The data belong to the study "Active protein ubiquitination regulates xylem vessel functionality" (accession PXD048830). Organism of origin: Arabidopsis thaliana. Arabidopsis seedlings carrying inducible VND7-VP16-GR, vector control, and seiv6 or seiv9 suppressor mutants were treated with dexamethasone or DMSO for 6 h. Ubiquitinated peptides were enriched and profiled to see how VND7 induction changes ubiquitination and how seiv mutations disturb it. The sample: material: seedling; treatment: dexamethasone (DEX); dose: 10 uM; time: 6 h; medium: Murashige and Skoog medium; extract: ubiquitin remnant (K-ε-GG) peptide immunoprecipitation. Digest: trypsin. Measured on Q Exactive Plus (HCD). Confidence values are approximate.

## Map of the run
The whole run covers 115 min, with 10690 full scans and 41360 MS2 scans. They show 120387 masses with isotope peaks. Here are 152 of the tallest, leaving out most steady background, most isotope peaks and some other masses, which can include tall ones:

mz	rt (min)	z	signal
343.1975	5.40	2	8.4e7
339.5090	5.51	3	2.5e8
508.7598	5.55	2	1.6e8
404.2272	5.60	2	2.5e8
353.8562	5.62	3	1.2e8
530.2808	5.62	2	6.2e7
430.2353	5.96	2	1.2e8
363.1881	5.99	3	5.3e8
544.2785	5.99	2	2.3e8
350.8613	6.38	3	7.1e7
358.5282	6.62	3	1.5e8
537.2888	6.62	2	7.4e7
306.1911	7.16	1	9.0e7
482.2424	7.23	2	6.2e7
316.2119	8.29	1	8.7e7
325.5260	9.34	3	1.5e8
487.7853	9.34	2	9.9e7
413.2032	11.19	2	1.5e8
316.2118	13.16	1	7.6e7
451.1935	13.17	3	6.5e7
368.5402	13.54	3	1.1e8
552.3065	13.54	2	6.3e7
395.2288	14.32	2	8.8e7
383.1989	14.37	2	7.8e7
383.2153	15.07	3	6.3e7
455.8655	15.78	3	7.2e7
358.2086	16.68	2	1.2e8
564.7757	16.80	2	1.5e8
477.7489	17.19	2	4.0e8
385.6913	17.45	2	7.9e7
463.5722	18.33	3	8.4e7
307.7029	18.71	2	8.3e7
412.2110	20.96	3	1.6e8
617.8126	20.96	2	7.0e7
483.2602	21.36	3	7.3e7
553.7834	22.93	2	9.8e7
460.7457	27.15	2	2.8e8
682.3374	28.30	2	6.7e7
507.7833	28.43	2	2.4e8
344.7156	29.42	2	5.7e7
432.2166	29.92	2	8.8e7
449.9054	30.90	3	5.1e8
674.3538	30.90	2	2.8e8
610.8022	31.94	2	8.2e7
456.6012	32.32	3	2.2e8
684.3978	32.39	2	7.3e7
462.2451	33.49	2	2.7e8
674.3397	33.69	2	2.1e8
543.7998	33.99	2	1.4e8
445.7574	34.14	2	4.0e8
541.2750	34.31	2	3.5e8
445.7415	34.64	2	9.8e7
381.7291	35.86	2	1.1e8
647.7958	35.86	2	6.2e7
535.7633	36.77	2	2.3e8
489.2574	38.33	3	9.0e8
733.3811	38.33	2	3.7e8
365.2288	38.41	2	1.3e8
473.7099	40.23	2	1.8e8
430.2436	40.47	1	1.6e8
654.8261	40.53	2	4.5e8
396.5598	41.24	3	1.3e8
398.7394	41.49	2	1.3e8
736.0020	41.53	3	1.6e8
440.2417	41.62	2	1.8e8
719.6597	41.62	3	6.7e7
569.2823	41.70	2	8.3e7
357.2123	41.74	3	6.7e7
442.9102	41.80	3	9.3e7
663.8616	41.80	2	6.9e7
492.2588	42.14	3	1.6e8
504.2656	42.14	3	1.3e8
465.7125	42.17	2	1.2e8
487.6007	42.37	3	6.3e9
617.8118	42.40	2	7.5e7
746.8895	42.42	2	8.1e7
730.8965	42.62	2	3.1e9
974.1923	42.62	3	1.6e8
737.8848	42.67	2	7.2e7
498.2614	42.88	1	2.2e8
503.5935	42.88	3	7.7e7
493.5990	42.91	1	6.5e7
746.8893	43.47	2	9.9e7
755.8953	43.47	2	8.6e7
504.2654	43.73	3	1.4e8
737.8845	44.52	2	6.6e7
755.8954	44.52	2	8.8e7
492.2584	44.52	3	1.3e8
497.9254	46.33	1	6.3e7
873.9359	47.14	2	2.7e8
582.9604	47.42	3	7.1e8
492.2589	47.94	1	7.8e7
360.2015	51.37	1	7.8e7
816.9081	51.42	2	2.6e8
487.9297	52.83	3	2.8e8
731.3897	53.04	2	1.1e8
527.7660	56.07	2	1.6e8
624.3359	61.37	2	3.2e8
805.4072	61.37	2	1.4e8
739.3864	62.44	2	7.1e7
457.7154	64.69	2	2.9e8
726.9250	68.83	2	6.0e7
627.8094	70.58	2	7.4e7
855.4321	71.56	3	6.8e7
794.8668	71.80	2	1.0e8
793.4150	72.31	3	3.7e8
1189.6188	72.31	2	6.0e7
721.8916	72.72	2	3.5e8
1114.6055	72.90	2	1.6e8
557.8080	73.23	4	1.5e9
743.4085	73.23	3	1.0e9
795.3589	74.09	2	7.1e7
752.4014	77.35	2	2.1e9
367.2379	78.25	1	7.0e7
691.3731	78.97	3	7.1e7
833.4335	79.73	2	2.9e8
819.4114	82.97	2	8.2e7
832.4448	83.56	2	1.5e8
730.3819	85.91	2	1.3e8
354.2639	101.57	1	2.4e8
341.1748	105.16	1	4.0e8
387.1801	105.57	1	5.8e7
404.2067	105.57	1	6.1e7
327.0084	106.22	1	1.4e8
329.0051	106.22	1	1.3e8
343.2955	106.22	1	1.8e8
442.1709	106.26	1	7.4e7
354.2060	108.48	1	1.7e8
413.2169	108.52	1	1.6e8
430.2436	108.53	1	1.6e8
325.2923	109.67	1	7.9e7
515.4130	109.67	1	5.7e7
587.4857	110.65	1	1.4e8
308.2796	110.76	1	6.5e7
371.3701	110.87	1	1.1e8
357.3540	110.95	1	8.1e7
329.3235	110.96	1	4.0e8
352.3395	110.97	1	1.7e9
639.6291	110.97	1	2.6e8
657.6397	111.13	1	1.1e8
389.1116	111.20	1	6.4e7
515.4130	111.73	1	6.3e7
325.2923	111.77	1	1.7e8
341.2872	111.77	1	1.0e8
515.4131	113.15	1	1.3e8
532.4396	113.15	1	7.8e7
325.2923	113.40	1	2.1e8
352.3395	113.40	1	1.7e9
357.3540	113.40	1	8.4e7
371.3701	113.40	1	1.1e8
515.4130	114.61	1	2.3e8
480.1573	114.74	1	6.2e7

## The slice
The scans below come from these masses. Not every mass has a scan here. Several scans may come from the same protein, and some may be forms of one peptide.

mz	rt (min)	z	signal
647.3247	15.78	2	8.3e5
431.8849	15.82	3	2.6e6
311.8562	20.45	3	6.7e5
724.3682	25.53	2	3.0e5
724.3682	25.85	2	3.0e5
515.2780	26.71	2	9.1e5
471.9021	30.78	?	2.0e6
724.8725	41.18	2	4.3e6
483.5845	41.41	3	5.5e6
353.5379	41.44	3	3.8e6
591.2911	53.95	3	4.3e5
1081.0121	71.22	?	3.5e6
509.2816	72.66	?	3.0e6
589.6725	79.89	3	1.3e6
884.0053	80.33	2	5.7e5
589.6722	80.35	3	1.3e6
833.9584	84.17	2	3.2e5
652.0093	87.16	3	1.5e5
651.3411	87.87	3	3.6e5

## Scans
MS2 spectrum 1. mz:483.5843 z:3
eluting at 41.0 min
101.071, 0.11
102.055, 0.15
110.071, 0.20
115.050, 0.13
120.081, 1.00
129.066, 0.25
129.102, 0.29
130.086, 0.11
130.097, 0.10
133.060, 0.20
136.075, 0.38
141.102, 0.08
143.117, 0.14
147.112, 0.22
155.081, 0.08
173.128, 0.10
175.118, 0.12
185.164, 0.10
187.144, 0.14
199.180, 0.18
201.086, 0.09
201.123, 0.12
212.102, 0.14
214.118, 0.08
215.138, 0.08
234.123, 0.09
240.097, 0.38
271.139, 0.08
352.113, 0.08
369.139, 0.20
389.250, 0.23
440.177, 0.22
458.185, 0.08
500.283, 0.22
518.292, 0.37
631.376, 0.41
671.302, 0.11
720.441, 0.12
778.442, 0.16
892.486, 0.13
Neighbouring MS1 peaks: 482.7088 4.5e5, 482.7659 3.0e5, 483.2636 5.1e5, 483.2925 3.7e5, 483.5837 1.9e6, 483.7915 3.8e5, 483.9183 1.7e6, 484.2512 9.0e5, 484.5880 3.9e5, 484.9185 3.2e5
Assignments: 101.071 -> imm(Q), 102.055 -> a1, 120.081 -> imm(F), 129.102 -> y1-H2O, 130.086 -> y1-NH3, 147.112 -> y1, 201.086 -> EA internal, 214.118 -> VN internal, 240.097 -> b2-H2O, 369.139 -> b3-H2O, 389.250 -> y2, 440.177 -> b4-H2O, 458.185 -> b4, 500.283 -> y3-H2O, 518.292 -> y3, 631.376 -> y4, 671.302 -> b6, 778.442 -> y5, 892.486 -> y6
Interpretation: EQEAVNFLEK(gg)K [very strong]

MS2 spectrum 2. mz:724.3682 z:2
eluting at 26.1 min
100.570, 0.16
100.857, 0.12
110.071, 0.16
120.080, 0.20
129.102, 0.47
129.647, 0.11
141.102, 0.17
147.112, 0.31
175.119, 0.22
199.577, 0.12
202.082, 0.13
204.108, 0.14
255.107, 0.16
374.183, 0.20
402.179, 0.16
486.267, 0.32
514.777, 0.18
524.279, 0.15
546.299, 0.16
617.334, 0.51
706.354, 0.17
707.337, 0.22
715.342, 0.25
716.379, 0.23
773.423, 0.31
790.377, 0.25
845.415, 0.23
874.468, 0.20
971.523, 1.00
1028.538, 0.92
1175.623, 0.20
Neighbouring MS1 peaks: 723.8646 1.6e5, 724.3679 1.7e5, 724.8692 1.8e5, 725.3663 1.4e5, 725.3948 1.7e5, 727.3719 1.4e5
Assignments: 120.080 -> imm(F), 175.119 -> y1, 202.082 -> GGS internal, 255.107 -> b4-H2O, 402.179 -> b5-H2O, 486.267 -> y8 2+, 514.777 -> y9 2+, 546.299 -> y3, 617.334 -> y4, 773.423 -> y6, 874.468 -> y7, 971.523 -> y8, 1028.538 -> y9, 1175.623 -> y10
Interpretation: AGGSFGPTGVAK(gg)ER [very strong]

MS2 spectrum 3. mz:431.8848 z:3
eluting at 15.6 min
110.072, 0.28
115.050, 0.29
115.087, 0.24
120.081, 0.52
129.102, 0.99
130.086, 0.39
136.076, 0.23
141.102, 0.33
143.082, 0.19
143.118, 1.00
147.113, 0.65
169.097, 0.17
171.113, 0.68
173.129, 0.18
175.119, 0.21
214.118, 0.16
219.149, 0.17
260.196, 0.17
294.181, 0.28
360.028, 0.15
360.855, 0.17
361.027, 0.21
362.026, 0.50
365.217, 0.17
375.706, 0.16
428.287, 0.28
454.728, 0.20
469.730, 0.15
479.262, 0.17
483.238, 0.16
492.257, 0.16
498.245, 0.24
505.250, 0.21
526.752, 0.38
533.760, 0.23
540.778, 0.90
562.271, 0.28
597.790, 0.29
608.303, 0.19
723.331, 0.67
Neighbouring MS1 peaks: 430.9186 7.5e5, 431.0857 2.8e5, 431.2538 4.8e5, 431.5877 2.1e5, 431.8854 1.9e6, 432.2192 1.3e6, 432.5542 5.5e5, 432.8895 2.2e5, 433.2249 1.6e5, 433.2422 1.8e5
Assignments: 115.087 -> AA-CO internal, 120.081 -> imm(F), 129.102 -> y1-H2O, 130.086 -> y1-NH3, 143.082 -> AA internal, 143.118 -> a2, 147.113 -> y1, 171.113 -> b2, 294.181 -> y2, 365.217 -> y3, 479.262 -> y4, 483.238 -> y7 2+, 526.752 -> y8 2+, 562.271 -> y9 2+, 597.790 -> y10 2+, 608.303 -> y5, 723.331 -> y6
Interpretation: VAASK(gg)DENAFK [very strong]

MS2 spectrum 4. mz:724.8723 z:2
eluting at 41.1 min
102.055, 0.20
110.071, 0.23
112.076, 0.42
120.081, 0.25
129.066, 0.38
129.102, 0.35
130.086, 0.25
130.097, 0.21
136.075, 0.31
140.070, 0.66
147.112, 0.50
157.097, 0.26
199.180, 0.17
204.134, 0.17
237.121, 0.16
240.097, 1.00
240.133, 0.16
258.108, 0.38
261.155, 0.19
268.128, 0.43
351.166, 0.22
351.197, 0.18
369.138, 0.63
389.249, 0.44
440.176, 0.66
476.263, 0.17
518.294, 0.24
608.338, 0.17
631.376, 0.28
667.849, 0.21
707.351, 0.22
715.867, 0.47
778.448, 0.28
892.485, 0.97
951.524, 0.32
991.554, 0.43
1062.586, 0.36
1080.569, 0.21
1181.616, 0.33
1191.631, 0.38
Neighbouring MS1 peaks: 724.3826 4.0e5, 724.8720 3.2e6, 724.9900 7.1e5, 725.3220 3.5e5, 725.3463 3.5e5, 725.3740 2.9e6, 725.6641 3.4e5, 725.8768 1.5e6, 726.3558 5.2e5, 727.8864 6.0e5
The same neutral mass as scan 1, in a different charge state and at about the same time. The peaks in common include that scan's y1, y2, y3, y4, y5 and y6.
Assignments: 102.055 -> a1, 120.081 -> imm(F), 129.102 -> y1-H2O, 130.086 -> y1-NH3, 147.112 -> y1, 240.097 -> b2-H2O, 258.108 -> b2, 369.138 -> b3-H2O, 389.249 -> y2, 440.176 -> b4-H2O, 518.294 -> y3, 631.376 -> y4, 715.867 -> precursor-H2O 2+, 778.448 -> y5, 892.485 -> y6, 991.554 -> y7, 1062.586 -> y8, 1191.631 -> y9
Interpretation: EQEAVNFLEK(gg)K [very strong]

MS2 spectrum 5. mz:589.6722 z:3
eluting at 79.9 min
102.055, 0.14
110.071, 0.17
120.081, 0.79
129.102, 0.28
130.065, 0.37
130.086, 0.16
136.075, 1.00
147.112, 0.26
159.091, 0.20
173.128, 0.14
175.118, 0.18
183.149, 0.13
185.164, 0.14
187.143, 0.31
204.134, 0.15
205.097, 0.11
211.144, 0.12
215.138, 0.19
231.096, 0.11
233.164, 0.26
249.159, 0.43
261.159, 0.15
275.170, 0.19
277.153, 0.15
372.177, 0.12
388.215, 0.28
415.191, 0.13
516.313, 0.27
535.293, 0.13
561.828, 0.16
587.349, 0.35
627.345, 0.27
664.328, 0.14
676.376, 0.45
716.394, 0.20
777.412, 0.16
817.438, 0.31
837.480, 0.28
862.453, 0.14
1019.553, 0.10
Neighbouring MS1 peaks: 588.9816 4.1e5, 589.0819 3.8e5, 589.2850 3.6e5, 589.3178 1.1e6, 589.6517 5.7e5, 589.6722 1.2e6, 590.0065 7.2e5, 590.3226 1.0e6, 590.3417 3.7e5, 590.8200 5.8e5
Assignments: 102.055 -> imm(E), 129.102 -> y1-H2O, 130.086 -> y1-NH3, 147.112 -> y1, 204.134 -> y2, 275.170 -> y3, 415.191 -> b3, 516.313 -> y6, 561.828 -> y12-H2O 2+, 587.349 -> y7, 627.345 -> b5, 716.394 -> y8, 817.438 -> y9, 837.480 -> b7
Interpretation: DGK(gg)LVPLLTEAGAIAGK [very strong]

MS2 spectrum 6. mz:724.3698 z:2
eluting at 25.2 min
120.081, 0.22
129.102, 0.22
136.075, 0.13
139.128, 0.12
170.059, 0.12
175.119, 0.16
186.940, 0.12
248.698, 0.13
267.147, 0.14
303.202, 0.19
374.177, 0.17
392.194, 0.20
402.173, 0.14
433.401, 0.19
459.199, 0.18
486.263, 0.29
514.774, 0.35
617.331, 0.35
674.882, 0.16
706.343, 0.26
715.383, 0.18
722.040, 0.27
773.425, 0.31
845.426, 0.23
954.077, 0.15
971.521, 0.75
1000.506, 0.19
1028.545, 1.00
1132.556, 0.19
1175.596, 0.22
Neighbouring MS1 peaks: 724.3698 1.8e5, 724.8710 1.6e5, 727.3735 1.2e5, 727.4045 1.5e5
Same precursor as scan 2. Shared peaks include that scan's y1, y4, y6, y8, y8 2+, y9 and y9 2+.
Assignments: 120.081 -> imm(F), 175.119 -> y1, 402.173 -> b5-H2O, 459.199 -> b6-H2O, 486.263 -> y8 2+, 514.774 -> y9 2+, 617.331 -> y4, 773.425 -> y6, 971.521 -> y8, 1028.545 -> y9, 1175.596 -> y10
Interpretation: AGGSFGPTGVAK(gg)ER [strong]

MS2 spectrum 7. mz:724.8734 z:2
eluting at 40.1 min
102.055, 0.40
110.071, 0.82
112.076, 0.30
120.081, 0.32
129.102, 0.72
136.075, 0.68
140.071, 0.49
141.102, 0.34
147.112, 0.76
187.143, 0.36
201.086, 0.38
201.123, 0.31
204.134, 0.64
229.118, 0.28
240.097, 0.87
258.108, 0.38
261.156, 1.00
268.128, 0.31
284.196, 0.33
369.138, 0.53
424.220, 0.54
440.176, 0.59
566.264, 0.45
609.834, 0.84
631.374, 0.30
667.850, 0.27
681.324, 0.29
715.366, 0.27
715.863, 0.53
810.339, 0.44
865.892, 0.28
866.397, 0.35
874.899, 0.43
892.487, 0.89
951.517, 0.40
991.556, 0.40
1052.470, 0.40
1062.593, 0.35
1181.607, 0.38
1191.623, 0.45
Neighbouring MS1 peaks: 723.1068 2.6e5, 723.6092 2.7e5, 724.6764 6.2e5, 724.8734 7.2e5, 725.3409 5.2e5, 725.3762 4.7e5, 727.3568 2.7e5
Same neutral mass as scan 1, in a different charge state. Shared peaks include that scan's y1, y4 and y6.
Assignments: 102.055 -> a1, 120.081 -> imm(F), 129.102 -> y1-H2O, 147.112 -> y1, 240.097 -> b2-H2O, 258.108 -> b2, 369.138 -> b3-H2O, 440.176 -> b4-H2O, 631.374 -> y4, 715.863 -> precursor-H2O 2+, 892.487 -> y6, 991.556 -> y7, 1062.593 -> y8, 1191.623 -> y9
Interpretation: EQEAVNFLEK(gg)K [strong]

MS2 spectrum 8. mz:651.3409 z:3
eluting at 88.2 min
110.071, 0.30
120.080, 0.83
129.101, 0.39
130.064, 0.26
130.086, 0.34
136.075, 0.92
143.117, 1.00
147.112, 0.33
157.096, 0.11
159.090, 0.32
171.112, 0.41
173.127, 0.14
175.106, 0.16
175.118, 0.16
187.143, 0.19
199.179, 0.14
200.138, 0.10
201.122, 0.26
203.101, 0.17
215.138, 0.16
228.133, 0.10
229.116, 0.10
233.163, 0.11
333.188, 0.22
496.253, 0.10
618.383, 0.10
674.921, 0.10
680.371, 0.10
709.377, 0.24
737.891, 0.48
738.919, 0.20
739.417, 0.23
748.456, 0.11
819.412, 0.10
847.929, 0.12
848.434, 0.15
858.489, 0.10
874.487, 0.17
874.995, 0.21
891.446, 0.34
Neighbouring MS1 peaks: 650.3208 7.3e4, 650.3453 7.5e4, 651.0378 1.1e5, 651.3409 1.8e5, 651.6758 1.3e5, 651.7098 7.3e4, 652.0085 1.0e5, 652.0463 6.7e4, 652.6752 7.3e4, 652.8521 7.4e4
Assignments: 110.071 -> imm(H), 129.101 -> y1-H2O, 130.086 -> y1-NH3, 136.075 -> imm(Y), 143.117 -> a2, 147.112 -> y1, 159.090 -> imm(W), 171.112 -> b2, 173.127 -> LS-CO internal, 200.138 -> LN-CO internal, 201.122 -> LS internal, 228.133 -> LN internal, 333.188 -> y2, 496.253 -> y3, 680.371 -> y5, 709.377 -> y11 2+, 737.891 -> y12 2+, 819.412 -> y13 2+, 847.929 -> y14 2+, 848.434 -> y14 2+ isotope, 891.446 -> y15 2+
Interpretation: GLSGYGPYLNHILAYWK [very strong]

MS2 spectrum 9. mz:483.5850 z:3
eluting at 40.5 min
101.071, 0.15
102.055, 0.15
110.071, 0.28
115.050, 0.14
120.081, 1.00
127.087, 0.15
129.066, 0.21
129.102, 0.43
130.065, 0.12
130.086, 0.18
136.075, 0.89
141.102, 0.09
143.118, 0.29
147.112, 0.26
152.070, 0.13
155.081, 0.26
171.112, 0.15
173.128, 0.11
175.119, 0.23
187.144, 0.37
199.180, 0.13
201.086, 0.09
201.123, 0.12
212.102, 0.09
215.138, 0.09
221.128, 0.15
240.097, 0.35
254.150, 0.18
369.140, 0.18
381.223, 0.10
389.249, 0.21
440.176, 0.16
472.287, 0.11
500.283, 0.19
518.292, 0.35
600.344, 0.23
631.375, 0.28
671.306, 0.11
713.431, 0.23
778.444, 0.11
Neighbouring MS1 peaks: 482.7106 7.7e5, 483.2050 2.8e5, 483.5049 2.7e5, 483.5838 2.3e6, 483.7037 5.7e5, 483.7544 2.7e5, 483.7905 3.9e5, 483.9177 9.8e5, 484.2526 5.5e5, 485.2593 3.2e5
Same precursor as scan 1. Recurring here: scan 1's y1, y2, y3, y4 and y5.
Assignments: 101.071 -> imm(Q), 102.055 -> a1, 120.081 -> imm(F), 129.102 -> y1-H2O, 130.086 -> y1-NH3, 147.112 -> y1, 240.097 -> b2-H2O, 369.140 -> b3-H2O, 389.249 -> y2, 440.176 -> b4-H2O, 500.283 -> y3-H2O, 518.292 -> y3, 631.375 -> y4, 778.444 -> y5
Interpretation: EQEAVNFLEK(gg)K [very strong]

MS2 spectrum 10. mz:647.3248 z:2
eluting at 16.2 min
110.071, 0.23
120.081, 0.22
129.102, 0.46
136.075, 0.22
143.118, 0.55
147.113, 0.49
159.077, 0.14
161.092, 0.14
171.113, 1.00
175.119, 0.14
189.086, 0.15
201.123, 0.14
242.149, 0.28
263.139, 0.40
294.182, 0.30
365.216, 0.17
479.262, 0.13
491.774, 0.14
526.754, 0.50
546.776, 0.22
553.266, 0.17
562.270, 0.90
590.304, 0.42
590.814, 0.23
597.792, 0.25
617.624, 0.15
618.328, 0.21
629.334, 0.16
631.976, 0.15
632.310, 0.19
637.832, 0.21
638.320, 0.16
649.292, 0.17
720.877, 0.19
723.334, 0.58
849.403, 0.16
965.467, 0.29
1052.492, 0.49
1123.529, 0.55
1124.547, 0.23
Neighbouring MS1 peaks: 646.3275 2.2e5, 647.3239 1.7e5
The same neutral mass as scan 3, in a different charge state. Recurring here: that scan's y1, y2, y3, y4, y6, y8 2+, y9 2+ and y10 2+.
Assignments: 120.081 -> imm(F), 129.102 -> y1-H2O, 143.118 -> a2, 147.113 -> y1, 159.077 -> AS internal, 171.113 -> b2, 242.149 -> b3, 294.182 -> y2, 365.216 -> y3, 479.262 -> y4, 526.754 -> y8 2+, 553.266 -> y9-H2O 2+, 562.270 -> y9 2+, 590.304 -> y5-H2O, 597.792 -> y10 2+, 638.320 -> precursor-H2O 2+, 723.334 -> y6, 965.467 -> y7, 1052.492 -> y8, 1123.529 -> y9
Interpretation: VAASK(gg)DENAFK [very strong]

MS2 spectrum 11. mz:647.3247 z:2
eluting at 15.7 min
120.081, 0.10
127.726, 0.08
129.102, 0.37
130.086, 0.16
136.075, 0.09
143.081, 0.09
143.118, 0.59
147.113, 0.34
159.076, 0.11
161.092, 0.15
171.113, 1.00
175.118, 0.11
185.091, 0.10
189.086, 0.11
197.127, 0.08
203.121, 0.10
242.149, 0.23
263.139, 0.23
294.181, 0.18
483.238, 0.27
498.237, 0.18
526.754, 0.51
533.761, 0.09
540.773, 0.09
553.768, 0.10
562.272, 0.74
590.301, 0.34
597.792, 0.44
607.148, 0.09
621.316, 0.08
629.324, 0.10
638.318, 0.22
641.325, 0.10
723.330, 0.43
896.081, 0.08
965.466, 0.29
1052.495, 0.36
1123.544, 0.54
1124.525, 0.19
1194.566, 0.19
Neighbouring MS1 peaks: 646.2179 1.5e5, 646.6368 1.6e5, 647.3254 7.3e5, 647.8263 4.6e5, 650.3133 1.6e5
Same precursor as scan 10. Shared peaks include scan 10's y2, y6, y7, y8, y8 2+, y9, y9 2+ and y10 2+.
Assignments: 120.081 -> imm(F), 129.102 -> y1-H2O, 130.086 -> y1-NH3, 143.081 -> AA internal, 143.118 -> a2, 147.113 -> y1, 159.076 -> AS internal, 171.113 -> b2, 242.149 -> b3, 294.181 -> y2, 483.238 -> y7 2+, 526.754 -> y8 2+, 562.272 -> y9 2+, 597.792 -> y10 2+, 638.318 -> precursor-H2O 2+, 723.330 -> y6, 965.466 -> y7, 1052.495 -> y8, 1123.544 -> y9, 1194.566 -> y10
Interpretation: VAASK(gg)DENAFK [very strong]

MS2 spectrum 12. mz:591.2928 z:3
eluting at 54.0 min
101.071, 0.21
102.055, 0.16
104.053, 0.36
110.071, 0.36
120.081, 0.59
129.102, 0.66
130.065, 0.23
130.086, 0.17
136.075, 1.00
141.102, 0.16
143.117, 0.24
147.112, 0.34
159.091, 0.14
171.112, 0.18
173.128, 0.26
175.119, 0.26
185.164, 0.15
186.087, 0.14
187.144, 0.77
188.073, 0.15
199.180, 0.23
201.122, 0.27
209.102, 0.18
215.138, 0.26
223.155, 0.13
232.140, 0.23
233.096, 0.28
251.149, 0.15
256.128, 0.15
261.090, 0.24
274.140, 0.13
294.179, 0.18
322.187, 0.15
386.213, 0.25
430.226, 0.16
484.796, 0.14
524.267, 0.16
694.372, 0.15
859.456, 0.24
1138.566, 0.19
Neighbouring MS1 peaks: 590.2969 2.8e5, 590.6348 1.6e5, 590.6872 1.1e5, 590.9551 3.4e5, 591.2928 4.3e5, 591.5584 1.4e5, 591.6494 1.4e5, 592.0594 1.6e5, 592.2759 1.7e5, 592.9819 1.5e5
Assignments: 102.055 -> imm(E), 104.053 -> imm(M), 120.081 -> imm(F), 129.102 -> y1-H2O, 130.086 -> y1-NH3, 147.112 -> y1, 233.096 -> a2, 256.128 -> SSV-H2O internal, 261.090 -> b2, 274.140 -> SSV internal, 294.179 -> y2, 524.267 -> y4, 694.372 -> y6, 1138.566 -> y9
Interpretation: MESSVVSDK(gg)GLTEFK picked at isotope +1 [strong]

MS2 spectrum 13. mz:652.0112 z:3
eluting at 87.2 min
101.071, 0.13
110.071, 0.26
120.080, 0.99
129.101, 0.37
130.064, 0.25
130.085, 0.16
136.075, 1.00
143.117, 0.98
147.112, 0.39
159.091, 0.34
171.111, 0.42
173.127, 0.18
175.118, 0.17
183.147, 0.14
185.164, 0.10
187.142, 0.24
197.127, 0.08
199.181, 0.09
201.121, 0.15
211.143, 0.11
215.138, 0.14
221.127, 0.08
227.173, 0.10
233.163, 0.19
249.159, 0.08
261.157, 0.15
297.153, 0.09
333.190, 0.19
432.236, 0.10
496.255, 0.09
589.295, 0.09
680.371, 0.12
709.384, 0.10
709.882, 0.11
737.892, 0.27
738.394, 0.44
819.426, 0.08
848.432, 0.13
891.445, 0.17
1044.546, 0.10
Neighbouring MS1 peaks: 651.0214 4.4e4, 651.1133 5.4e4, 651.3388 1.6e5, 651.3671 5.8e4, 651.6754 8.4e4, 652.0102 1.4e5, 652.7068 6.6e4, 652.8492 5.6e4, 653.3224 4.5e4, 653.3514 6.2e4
Assignments: 110.071 -> imm(H), 129.101 -> y1-H2O, 130.085 -> y1-NH3, 136.075 -> imm(Y), 143.117 -> a2, 147.112 -> y1, 159.091 -> imm(W), 171.111 -> b2, 173.127 -> LS-CO internal, 199.181 -> IL-CO internal, 201.121 -> LS internal, 227.173 -> IL internal, 297.153 -> b4-H2O, 333.190 -> y2, 496.255 -> y3, 680.371 -> y5, 709.384 -> y11 2+, 709.882 -> y11 2+ isotope, 737.892 -> y12 2+, 738.394 -> PYLNHI internal, 819.426 -> y13 2+, 891.445 -> y15 2+, 1044.546 -> y8
Interpretation: GLSGYGPYLNHILAYWK picked at isotope +2 [very strong]

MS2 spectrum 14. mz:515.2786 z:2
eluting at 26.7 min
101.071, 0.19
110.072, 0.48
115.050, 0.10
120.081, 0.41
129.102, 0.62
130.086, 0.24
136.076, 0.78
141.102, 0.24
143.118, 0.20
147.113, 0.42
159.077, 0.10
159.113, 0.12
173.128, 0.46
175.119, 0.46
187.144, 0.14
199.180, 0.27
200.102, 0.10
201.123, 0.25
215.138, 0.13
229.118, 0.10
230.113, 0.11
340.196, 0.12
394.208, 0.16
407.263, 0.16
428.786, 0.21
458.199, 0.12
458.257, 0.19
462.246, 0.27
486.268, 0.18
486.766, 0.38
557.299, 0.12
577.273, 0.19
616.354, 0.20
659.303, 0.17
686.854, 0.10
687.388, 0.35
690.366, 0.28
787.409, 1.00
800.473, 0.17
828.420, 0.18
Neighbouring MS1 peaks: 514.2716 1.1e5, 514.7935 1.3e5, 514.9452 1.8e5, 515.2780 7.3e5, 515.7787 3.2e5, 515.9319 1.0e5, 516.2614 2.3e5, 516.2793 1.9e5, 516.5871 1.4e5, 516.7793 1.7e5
Assignments: 175.119 -> y1, 340.196 -> b2, 394.208 -> y6 2+, 462.246 -> y3, 577.273 -> y4, 787.409 -> y6
Interpretation: K(gg)PLDWTR [very strong]

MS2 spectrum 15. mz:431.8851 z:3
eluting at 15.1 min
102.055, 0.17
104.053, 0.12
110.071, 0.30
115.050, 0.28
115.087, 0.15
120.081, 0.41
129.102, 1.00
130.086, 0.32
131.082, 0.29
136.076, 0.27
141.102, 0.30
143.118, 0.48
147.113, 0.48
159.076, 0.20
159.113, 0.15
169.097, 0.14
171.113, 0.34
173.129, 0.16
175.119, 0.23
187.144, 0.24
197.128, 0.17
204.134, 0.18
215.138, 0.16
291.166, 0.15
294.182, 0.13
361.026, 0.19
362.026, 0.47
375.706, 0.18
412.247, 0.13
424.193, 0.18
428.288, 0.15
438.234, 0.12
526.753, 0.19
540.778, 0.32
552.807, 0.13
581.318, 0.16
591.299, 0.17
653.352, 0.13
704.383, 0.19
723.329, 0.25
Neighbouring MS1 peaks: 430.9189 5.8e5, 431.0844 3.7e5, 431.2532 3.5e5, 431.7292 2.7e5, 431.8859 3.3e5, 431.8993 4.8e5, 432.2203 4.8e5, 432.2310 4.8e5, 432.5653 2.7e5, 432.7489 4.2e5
The same precursor as scan 3. Recurring here: scan 3's b2, y1, y2, y6 and y8 2+.
Assignments: 102.055 -> imm(E), 120.081 -> imm(F), 129.102 -> y1-H2O, 130.086 -> y1-NH3, 143.118 -> a2, 147.113 -> y1, 171.113 -> b2, 294.182 -> y2, 526.753 -> y8 2+, 723.329 -> y6
Interpretation: VAASK(gg)DENAFK [very strong]

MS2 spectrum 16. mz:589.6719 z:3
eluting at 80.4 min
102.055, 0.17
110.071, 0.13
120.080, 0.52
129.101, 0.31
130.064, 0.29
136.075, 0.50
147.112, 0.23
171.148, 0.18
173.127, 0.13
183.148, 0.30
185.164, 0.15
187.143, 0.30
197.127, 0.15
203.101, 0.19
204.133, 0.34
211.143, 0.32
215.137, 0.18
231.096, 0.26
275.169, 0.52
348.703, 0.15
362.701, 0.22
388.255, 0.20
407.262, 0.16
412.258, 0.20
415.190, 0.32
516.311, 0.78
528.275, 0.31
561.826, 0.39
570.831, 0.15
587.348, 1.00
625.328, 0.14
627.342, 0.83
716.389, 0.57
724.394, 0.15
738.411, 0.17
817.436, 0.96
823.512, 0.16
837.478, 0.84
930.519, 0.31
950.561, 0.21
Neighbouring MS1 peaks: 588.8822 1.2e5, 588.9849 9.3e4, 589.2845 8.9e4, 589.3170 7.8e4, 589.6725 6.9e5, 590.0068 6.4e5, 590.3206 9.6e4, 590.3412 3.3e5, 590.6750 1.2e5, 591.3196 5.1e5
Same precursor as scan 5. Shared peaks include that scan's b7, y1, y2, y3, y6, y7, y8 and y9.
Assignments: 102.055 -> imm(E), 129.101 -> y1-H2O, 147.112 -> y1, 183.148 -> PL-CO internal, 187.143 -> LT-CO internal, 197.127 -> VP internal, 203.101 -> TE-CO internal, 204.133 -> y2, 211.143 -> PL internal, 215.137 -> LT internal, 231.096 -> TE internal, 275.169 -> y3, 362.701 -> b6 2+, 388.255 -> y4, 415.190 -> b3, 516.311 -> y6, 528.275 -> b4, 561.826 -> y12-H2O 2+, 570.831 -> y12 2+, 587.348 -> y7, 627.342 -> b5, 716.389 -> y8, 724.394 -> b6, 738.411 -> b14-NH3 2+, 817.436 -> y9, 837.478 -> b7, 930.519 -> y10, 950.561 -> b8
Interpretation: DGK(gg)LVPLLTEAGAIAGK [very strong]

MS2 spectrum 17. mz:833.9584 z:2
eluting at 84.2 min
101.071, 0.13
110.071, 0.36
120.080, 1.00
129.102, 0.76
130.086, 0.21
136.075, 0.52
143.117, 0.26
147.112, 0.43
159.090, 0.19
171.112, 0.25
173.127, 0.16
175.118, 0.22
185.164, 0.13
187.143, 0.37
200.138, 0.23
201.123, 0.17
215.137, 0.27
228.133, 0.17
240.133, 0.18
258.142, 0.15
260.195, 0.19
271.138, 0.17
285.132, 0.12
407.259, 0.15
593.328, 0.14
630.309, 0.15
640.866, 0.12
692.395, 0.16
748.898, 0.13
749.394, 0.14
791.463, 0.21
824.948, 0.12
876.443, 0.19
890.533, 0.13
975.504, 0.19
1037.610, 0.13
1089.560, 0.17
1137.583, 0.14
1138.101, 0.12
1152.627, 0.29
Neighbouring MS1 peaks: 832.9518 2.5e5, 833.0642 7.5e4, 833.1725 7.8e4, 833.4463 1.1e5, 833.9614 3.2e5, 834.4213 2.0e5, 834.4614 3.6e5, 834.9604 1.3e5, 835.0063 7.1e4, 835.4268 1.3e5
Assignments: 120.080 -> imm(F), 129.102 -> y1-H2O, 130.086 -> y1-NH3, 143.117 -> a2, 147.112 -> y1, 171.112 -> b2, 173.127 -> LS-CO internal, 201.123 -> LS internal, 240.133 -> b3-H2O, 258.142 -> b3, 260.195 -> y2, 407.259 -> y3, 593.328 -> y5, 630.309 -> b6, 640.866 -> y11 2+, 692.395 -> y6, 748.898 -> y13 2+, 749.394 -> y13 2+ isotope, 791.463 -> y7, 824.948 -> precursor-H2O 2+, 876.443 -> b8, 890.533 -> y8, 975.504 -> b9, 1037.610 -> y9, 1152.627 -> y10
Interpretation: GLSEKDFVVVADFIK [very strong]

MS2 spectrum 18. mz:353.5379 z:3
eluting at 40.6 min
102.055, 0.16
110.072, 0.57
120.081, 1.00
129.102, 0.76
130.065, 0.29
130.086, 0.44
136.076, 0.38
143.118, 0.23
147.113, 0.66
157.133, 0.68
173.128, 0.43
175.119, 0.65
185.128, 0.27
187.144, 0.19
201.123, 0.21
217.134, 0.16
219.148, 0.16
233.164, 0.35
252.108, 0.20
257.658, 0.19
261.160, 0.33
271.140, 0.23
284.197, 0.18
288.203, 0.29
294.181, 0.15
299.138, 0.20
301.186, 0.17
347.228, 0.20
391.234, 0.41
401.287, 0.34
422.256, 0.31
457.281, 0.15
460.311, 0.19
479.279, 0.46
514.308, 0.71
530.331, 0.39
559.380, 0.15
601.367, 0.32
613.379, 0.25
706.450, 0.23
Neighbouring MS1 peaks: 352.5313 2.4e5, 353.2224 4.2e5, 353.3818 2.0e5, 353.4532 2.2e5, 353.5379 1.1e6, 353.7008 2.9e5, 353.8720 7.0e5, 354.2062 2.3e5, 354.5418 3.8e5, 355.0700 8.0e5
Assignments: 110.072 -> imm(H), 120.081 -> imm(F), 129.102 -> y1-H2O, 130.086 -> y1-NH3, 147.113 -> y1, 252.108 -> GGH internal, 347.228 -> y3, 422.256 -> y7 2+, 460.311 -> y4, 479.279 -> y9 2+, 559.380 -> y5, 706.450 -> y6
Interpretation: TGGHFVISIK [very strong]

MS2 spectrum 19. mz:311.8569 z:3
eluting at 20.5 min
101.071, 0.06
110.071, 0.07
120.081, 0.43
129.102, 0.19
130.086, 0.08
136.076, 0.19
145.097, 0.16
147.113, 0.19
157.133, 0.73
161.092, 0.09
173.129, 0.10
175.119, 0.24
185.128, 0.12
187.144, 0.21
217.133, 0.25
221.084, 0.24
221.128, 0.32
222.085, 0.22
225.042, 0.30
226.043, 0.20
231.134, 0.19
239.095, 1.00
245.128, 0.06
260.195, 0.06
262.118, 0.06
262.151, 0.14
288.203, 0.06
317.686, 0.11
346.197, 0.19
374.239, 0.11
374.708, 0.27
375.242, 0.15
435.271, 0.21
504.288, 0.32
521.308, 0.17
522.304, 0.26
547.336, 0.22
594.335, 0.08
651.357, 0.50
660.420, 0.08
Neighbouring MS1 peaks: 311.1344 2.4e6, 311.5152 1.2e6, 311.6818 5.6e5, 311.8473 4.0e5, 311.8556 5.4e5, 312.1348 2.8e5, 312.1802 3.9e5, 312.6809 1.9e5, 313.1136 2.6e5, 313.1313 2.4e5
Assignments: 120.081 -> imm(F), 129.102 -> y1-H2O, 130.086 -> y1-NH3, 145.097 -> a2, 147.113 -> y1, 547.336 -> y4, 660.420 -> y5
Interpretation: TATLFRPK [strong]

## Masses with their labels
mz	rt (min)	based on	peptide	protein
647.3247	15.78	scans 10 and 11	VAASK(gg)DENAFK	TMK3
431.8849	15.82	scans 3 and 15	VAASK(gg)DENAFK	TMK3
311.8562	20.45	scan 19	TATLFRPK	SHM3
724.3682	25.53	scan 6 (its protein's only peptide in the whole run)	AGGSFGPTGVAK(gg)ER	STP7 (rests on one peptide)
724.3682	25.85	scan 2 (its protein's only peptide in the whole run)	AGGSFGPTGVAK(gg)ER	STP7 (rests on one peptide)
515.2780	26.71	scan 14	K(gg)PLDWTR	TMK3
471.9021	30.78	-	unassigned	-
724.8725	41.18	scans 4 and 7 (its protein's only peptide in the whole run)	EQEAVNFLEK(gg)K	PAA2 (or a close relative) (rests on one peptide)
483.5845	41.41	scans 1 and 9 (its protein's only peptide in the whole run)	EQEAVNFLEK(gg)K	PAA2 (or a close relative) (rests on one peptide)
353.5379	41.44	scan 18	TGGHFVISIK	FIB1
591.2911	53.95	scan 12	MESSVVSDK(gg)GLTEFK picked at isotope +1	TMK3
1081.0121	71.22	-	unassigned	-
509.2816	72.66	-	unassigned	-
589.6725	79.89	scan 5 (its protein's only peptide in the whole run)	DGK(gg)LVPLLTEAGAIAGK	GRXC2 (rests on one peptide)
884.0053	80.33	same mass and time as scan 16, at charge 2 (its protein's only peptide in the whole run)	DGK(gg)LVPLLTEAGAIAGK	GRXC2 (rests on one peptide)
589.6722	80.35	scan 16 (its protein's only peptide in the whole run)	DGK(gg)LVPLLTEAGAIAGK	GRXC2 (rests on one peptide)
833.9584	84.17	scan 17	GLSEKDFVVVADFIK	SHM3
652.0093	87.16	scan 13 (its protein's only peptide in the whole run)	GLSGYGPYLNHILAYWK picked at isotope +2	SOT18 (rests on one peptide)
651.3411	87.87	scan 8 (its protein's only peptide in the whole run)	GLSGYGPYLNHILAYWK	SOT18 (rests on one peptide)

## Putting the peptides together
- Scans 3, 10, 11, 12, 14 and 15: 3 peptides of Receptor-like kinase TMK3 (TMK3, Q9SIT1). These scans cover residues 615-629, 681-687 and 808-818 of its 943 residues.
- Scans 17 and 19: 2 peptides of Serine hydroxymethyltransferase 3, chloroplastic (SHM3, Q94JQ3). These scans cover residues 246-253 and 460-474 of its 529 residues.